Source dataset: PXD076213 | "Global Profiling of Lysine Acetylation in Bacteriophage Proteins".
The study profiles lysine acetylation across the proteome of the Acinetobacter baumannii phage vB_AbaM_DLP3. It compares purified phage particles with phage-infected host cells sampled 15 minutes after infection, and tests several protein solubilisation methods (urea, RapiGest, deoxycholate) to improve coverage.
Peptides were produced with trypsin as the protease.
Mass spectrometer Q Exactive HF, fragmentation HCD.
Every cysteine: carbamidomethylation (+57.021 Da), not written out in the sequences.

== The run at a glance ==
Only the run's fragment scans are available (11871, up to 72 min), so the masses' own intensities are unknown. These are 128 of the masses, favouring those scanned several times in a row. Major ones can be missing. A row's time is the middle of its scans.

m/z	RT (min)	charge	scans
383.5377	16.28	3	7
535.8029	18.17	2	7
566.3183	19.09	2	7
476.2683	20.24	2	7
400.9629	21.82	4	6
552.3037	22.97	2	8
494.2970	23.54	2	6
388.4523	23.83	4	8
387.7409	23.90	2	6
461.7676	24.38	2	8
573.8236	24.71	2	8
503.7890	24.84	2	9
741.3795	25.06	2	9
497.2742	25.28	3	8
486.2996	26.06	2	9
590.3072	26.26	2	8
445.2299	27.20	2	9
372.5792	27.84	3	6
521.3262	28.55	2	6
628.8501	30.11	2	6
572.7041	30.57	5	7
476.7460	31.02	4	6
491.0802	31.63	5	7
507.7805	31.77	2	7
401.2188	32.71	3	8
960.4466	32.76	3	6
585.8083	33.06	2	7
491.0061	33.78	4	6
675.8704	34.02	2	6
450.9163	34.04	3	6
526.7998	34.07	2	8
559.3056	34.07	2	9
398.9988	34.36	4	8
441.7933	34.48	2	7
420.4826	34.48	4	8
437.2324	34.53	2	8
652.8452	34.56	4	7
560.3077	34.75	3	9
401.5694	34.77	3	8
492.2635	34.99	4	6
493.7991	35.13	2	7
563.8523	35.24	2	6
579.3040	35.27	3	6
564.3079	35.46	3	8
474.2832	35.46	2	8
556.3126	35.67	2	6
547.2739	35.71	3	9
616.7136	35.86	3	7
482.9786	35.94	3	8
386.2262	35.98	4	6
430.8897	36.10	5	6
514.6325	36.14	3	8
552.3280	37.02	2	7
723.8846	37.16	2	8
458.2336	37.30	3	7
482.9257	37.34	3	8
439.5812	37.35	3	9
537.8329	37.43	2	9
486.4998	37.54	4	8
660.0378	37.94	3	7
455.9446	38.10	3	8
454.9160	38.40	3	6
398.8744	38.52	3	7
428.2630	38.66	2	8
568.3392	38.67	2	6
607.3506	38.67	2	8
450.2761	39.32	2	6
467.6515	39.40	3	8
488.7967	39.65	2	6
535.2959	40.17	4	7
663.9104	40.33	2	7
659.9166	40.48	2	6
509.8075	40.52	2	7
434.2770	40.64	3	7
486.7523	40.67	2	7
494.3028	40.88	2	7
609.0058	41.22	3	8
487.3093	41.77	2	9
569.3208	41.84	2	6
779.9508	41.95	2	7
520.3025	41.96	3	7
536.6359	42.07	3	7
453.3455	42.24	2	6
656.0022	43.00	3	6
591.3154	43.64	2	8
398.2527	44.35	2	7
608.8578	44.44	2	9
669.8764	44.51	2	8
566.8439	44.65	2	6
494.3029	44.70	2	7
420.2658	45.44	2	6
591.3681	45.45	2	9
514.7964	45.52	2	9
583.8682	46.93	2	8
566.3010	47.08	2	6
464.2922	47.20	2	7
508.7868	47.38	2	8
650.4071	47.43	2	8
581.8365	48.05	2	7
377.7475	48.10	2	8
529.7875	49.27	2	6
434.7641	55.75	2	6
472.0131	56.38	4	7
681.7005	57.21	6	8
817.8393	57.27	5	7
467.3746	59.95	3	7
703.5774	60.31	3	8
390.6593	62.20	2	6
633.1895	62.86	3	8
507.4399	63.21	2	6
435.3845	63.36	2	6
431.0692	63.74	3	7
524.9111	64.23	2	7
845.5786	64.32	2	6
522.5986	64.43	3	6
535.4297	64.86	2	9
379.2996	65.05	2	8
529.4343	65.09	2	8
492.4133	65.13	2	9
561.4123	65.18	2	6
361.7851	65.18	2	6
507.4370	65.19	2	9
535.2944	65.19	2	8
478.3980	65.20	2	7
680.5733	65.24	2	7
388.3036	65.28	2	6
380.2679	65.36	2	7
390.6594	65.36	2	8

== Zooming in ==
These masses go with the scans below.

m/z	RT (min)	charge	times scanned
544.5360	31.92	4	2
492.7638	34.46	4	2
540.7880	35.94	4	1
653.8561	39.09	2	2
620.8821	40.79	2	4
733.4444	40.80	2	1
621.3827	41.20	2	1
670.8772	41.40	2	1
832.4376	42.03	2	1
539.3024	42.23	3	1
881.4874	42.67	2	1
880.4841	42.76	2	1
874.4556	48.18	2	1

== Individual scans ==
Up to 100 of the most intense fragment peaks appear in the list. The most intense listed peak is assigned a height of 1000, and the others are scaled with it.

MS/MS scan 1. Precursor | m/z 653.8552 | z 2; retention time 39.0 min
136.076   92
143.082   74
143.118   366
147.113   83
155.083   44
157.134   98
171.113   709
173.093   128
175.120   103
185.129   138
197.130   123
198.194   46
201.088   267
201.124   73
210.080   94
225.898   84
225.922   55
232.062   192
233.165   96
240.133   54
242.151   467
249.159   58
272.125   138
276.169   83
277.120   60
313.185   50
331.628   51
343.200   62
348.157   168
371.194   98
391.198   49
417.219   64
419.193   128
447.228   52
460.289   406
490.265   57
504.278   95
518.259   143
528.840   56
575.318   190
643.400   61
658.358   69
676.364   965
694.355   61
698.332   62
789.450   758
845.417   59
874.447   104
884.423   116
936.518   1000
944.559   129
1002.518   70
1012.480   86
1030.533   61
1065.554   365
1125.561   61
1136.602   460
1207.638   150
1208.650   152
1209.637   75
Proposed peptides:
1) VAAEFITDALTR | 0.99
Assignments: 143.082 = int(AA), 143.118 = a2, 157.134 = int(AL-CO), 171.113 = b2, 173.093 = int(AE-CO), 175.120 = y1, 185.129 = int(AL), 201.088 = int(AE), 242.151 = b3, 272.125 = int(AAE), 276.169 = y2, 277.120 = int(EF), 343.200 = a4, 348.157 = int(AEF), 371.194 = b4, 419.193 = int(AAEF), 460.289 = y4, 490.265 = a5, 518.259 = b5, 575.318 = y5, 658.358 = y6-H2O, 676.364 = y6, 789.450 = y7, 936.518 = y8, 1065.554 = y9, 1136.602 = y10, 1207.638 = y11, 1208.650 = y11 13C

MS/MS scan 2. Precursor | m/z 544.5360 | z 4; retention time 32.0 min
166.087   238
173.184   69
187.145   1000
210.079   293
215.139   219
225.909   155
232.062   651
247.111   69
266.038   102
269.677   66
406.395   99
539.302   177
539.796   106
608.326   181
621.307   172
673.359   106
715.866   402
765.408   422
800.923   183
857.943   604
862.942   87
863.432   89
Proposed peptides:
1) TIVM[Oxidation]NAVSQHFRPEFINR | 0.90
Assignments: 187.145 = a2, 215.139 = b2, 247.111 = int(VM[Oxidation]), 539.796 = y8^2, 608.326 = y9^2, 621.307 = y15^3, 715.866 = y11^2, 765.408 = y12^2, 800.923 = y13^2, 857.943 = y14^2

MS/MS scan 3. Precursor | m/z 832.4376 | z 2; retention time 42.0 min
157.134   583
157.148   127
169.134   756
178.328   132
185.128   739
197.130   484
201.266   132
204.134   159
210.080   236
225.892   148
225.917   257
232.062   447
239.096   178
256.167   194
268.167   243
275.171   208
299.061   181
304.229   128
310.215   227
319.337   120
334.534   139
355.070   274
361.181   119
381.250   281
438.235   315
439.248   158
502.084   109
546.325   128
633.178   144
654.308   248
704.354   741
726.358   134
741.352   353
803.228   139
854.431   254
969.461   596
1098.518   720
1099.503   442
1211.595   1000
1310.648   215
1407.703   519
Proposed peptides:
1) AIAPVLEDLSSEYAGK with an M+1 precursor | 0.99
Assignments: 157.134 = a2, 169.134 = int(PV-CO), 185.128 = b2, 197.130 = int(PV), 204.134 = y2, 256.167 = b3, 268.167 = int(APV), 275.171 = y3, 310.215 = int(PVL), 381.250 = int(IAPV), 438.235 = y4, 654.308 = y6, 704.354 = y13^2, 741.352 = y7, 854.431 = y8, 969.461 = y9, 1211.595 = y11, 1310.648 = y12, 1407.703 = y13

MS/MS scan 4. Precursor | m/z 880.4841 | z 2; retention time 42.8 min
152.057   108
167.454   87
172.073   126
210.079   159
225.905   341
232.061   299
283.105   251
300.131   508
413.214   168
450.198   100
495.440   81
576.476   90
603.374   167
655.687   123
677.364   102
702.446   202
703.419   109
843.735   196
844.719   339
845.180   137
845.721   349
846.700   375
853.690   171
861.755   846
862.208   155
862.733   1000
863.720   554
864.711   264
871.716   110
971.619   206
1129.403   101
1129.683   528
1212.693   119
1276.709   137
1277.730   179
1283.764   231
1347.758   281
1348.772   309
Proposed peptides:
1) GNQLAM[Oxidation]GTGLVVLETIK | 0.99
Assignments: 172.073 = b2, 283.105 = b3-NH3, 300.131 = b3, 413.214 = b4, 603.374 = y5, 702.446 = y6, 971.619 = y9, 1129.683 = y11, 1276.709 = y12, 1283.764 = y13-CH4SO, 1347.758 = y13, 1348.772 = y13 13C

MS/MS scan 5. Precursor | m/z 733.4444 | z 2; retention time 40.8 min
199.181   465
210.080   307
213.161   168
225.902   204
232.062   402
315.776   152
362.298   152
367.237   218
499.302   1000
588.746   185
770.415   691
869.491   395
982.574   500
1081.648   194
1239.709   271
Proposed peptides:
1) LIGTVLVGVDPINR | 0.90
Assignments: 199.181 = a2, 213.161 = int(VL), 367.237 = b4-H2O, 499.302 = y4, 770.415 = y7, 869.491 = y8, 982.574 = y9, 1081.648 = y10, 1239.709 = y12

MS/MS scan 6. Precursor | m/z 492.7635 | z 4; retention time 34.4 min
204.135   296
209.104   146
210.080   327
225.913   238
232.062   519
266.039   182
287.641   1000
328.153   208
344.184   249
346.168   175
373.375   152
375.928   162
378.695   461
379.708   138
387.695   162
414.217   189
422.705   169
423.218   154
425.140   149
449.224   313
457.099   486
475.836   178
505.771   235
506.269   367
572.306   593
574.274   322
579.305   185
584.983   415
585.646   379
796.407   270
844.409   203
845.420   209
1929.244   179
Proposed peptides:
1) HAHLDLSALLTSHPAAEGK | 0.99
Assignments: 204.135 = y2, 209.104 = b2, 287.641 = b5^2, 328.153 = b3-H2O, 344.184 = b6^2, 346.168 = b3, 378.695 = b7-H2O^2, 387.695 = b7^2, 414.217 = b8-H2O^2, 423.218 = b8^2, 449.224 = y9^2, 505.771 = y10^2, 572.306 = y6, 574.274 = b5, 796.407 = y8, 845.420 = b8

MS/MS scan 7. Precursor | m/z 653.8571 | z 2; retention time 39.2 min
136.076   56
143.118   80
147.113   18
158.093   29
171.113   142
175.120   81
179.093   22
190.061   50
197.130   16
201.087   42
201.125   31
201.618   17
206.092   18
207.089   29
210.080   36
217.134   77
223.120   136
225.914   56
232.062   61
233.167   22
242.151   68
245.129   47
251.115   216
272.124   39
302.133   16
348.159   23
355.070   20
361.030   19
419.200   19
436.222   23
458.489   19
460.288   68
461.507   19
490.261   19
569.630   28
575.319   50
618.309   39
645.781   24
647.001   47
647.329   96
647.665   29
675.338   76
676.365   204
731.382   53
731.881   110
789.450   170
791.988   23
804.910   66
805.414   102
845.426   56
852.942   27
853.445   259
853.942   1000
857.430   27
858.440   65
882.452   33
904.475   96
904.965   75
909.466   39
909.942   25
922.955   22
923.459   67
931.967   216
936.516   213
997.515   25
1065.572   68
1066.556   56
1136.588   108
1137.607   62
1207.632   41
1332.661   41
Same precursor as scan 1 and at about the same time. Shared peaks include that scan's y4, y5, y6, y7, y8, y9, y10 and y11.
Proposed peptides:
1) VAAEFITDALTR | 0.99
Assignments: 143.118 = a2, 158.093 = y1-NH3, 171.113 = b2, 175.120 = y1, 242.151 = b3, 272.124 = int(AAE), 348.159 = int(AEF), 460.288 = y4, 575.319 = y5, 676.365 = y6, 789.450 = y7, 936.516 = y8, 1065.572 = y9, 1136.588 = y10, 1207.632 = y11

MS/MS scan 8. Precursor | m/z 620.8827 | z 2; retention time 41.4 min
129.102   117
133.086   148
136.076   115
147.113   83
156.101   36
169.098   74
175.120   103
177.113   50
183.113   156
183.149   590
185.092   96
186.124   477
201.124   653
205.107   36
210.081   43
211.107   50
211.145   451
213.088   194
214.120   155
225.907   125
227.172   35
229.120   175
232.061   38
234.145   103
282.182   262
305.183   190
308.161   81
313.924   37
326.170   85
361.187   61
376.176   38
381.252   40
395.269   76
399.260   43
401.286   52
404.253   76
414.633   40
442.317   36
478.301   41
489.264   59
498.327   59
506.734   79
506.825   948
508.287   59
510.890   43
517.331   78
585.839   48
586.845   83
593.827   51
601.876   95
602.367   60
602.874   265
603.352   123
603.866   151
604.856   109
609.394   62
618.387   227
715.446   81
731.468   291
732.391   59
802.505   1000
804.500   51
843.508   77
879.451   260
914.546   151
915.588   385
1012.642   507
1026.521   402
Proposed peptides:
1) EVPLALTLVASK | 0.99
Assignments: 129.102 = y1-H2O, 147.113 = y1, 183.149 = int(PL-CO), 201.124 = a2, 211.107 = b2-H2O, 211.145 = int(PL), 229.120 = b2, 234.145 = y2, 282.182 = int(PLA), 305.183 = y3, 308.161 = b3-H2O, 326.170 = b3, 381.252 = int(VPLA), 399.260 = int(LALT), 404.253 = y4, 506.825 = y10^2, 517.331 = y5, 609.394 = int(PLALTL), 618.387 = y6, 731.468 = y7, 802.505 = y8, 915.588 = y9, 1012.642 = y10

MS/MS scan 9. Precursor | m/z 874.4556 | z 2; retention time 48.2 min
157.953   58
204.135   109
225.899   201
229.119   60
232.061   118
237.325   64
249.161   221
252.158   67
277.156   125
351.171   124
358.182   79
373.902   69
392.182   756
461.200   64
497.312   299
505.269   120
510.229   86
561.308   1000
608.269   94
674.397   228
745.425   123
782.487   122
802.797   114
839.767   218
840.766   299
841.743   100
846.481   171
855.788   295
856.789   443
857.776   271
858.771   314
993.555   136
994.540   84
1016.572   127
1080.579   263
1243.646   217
Proposed peptides:
1) LYDLYSFTALPIM[Oxidation]GK | 0.99
Assignments: 204.135 = y2, 229.119 = int(DL), 249.161 = a2, 277.156 = b2, 351.171 = y3, 358.182 = int(PIM[Oxidation]), 392.182 = b3, 497.312 = y5-CH4SO, 505.269 = b4, 561.308 = y5, 674.397 = y6, 745.425 = y7, 846.481 = y8, 993.555 = y9, 1080.579 = y10, 1243.646 = y11

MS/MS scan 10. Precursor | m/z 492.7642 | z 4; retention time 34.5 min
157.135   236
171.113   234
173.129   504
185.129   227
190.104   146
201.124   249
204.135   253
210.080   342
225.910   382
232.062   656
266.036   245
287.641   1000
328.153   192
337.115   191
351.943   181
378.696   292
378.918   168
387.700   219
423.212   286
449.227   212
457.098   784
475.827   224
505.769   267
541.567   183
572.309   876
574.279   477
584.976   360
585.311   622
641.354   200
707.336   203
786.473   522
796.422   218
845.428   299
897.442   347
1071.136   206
Same precursor as scan 6 and at about the same time. The peaks in common include that scan's b5^2, b7^2, b8, b8^2, y2, y6, y9^2 and y10^2.
Proposed peptides:
1) HAHLDLSALLTSHPAAEGK | 0.90
Assignments: 157.135 = int(AL-CO), 173.129 = int(LS-CO), 185.129 = int(AL), 201.124 = int(LS), 204.135 = y2, 287.641 = b5^2, 328.153 = b3-H2O, 378.696 = b7-H2O^2, 387.700 = b7^2, 423.212 = b8^2, 449.227 = y9^2, 505.769 = y10^2, 572.309 = y6, 574.279 = b5, 641.354 = y13^2, 845.428 = b8, 897.442 = y9

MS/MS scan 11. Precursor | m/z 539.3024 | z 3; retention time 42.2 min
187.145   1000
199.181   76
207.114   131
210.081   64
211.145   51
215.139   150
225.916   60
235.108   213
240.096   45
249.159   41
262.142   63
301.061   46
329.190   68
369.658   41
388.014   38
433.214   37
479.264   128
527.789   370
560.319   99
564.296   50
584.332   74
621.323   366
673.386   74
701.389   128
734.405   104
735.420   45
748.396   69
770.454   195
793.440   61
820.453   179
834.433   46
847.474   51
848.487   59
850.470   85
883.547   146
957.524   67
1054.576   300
Proposed peptides:
1) TLAYLPHFGLQLDK | 0.99
Assignments: 187.145 = a2, 207.114 = int(AY-CO), 211.145 = int(LP), 215.139 = b2, 235.108 = int(AY), 262.142 = y2, 479.264 = y8^2, 527.789 = y9^2, 584.332 = y10^2, 673.386 = y6, 701.389 = y12^2, 820.453 = y7, 957.524 = y8, 1054.576 = y9
Further peaks fit a co-eluting peptide: KGFNIPLLIGGATTSK [z=3] - 560.319 = b5, 621.323 = y7, 734.405 = y8, 770.454 = b7, 883.547 = b8

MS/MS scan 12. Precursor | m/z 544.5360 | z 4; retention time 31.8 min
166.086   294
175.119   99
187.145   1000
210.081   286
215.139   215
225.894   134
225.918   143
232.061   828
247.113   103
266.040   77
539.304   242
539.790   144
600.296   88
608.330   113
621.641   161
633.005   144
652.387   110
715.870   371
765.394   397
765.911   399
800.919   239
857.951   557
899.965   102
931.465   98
Same precursor as scan 2 and at about the same time. Recurring here: that scan's b2, y8^2, y9^2, y11^2, y12^2, y13^2 and y14^2.
Proposed peptides:
1) TIVM[Oxidation]NAVSQHFRPEFINR | 0.99
Assignments: 175.119 = y1, 187.145 = a2, 215.139 = b2, 247.113 = int(VM[Oxidation]), 539.790 = y8^2, 608.330 = y9^2, 715.870 = y11^2, 765.394 = y12^2, 800.919 = y13^2, 857.951 = y14^2, 931.465 = y15^2

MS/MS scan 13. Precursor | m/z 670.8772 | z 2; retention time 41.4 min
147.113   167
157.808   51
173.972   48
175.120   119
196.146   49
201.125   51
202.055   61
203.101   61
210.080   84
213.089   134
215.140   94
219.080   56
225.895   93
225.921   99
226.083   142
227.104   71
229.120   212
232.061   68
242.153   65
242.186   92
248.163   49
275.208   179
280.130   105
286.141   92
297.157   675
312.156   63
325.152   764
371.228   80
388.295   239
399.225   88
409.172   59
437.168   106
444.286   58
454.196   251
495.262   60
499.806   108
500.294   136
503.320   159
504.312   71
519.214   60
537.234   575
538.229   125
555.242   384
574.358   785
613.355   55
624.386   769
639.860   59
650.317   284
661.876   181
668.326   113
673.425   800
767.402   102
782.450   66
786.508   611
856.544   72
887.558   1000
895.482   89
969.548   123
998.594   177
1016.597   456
Proposed peptides:
1) [Gln->pyro-Glu]-QNVETLVADLKK | 0.99
Assignments: 147.113 = y1, 201.125 = int(VE-CO), 215.140 = int(TL), 226.083 = b2, 229.120 = int(VE), 242.186 = int(LK), 275.208 = y2, 286.141 = int(VAD), 297.157 = a3, 325.152 = b3, 388.295 = y3, 399.225 = int(LVAD), 437.168 = b4-NH3, 444.286 = y8^2, 454.196 = b4, 500.294 = y9-NH3^2, 503.320 = y4, 537.234 = b5-H2O, 555.242 = b5, 574.358 = y5, 650.317 = b6-H2O, 661.876 = precursor-H2O^2, 668.326 = b6, 673.425 = y6, 767.402 = b7, 786.508 = y7, 887.558 = y8, 998.594 = y9-H2O, 1016.597 = y9

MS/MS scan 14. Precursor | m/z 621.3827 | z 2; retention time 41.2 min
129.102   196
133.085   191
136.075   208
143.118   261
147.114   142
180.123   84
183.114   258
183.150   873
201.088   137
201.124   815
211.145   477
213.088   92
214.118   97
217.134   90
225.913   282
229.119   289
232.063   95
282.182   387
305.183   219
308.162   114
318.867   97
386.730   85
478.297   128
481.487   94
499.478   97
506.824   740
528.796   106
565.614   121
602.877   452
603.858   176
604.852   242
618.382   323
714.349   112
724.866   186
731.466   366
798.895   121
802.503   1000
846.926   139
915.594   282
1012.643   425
Proposed peptides:
1) EVPLALTLVASK with an M+1 precursor | 0.99
Assignments: 129.102 = y1-H2O, 147.114 = y1, 183.150 = int(PL-CO), 201.124 = a2, 211.145 = int(PL), 229.119 = b2, 282.182 = int(PLA), 305.183 = y3, 308.162 = b3-H2O, 506.824 = y10^2, 618.382 = y6, 731.466 = y7, 802.503 = y8, 915.594 = y9, 1012.643 = y10

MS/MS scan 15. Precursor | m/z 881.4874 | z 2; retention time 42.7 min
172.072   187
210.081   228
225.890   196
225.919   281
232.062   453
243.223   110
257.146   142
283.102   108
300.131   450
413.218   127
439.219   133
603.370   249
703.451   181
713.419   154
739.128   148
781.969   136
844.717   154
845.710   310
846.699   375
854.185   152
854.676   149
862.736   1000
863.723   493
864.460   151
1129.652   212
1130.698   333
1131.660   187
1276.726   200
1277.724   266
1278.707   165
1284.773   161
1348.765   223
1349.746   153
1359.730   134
Proposed peptides:
1) GNQLAM[Oxidation]GTGLVVLETIK with an M+2 precursor | 0.75
Assignments: 172.072 = b2, 283.102 = b3-NH3, 300.131 = b3, 413.218 = b4, 603.370 = y5, 1276.726 = y12, 1277.724 = y12 13C

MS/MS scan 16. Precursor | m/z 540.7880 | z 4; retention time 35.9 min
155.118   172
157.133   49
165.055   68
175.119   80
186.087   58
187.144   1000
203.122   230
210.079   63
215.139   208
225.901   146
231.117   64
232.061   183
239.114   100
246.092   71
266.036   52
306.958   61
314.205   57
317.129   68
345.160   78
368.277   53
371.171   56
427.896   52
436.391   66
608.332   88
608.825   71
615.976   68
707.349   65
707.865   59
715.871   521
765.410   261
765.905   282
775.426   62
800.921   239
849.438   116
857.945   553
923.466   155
Proposed peptides:
1) TIVMNAVSQHFRPEFINR with an M+1 precursor | 0.90
Assignments: 175.119 = y1, 186.087 = int(NA), 187.144 = a2, 203.122 = int(VM-CO), 215.139 = b2, 231.117 = int(VM), 246.092 = int(MN), 314.205 = b3, 317.129 = int(MNA), 345.160 = int(VMN), 608.332 = y9^2, 615.976 = y15^3, 707.349 = y11-NH3^2, 715.871 = y11^2, 765.410 = y12^2, 765.905 = y12^2 13C, 800.921 = y13^2, 849.438 = y14-NH3^2, 857.945 = y14^2, 923.466 = y15^2

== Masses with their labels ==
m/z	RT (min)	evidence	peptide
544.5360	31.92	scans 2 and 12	TIVM[Oxidation]NAVSQHFRPEFINR
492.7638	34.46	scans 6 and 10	HAHLDLSALLTSHPAAEGK
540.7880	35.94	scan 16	TIVMNAVSQHFRPEFINR with an M+1 precursor
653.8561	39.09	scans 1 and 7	VAAEFITDALTR
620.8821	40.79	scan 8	EVPLALTLVASK
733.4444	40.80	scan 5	LIGTVLVGVDPINR
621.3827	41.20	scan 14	EVPLALTLVASK with an M+1 precursor
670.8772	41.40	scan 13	[Gln->pyro-Glu]-QNVETLVADLKK
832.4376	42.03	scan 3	AIAPVLEDLSSEYAGK with an M+1 precursor
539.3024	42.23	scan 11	TLAYLPHFGLQLDK
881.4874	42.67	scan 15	GNQLAM[Oxidation]GTGLVVLETIK with an M+2 precursor (uncertain)
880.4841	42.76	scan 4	GNQLAM[Oxidation]GTGLVVLETIK
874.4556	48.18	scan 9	LYDLYSFTALPIM[Oxidation]GK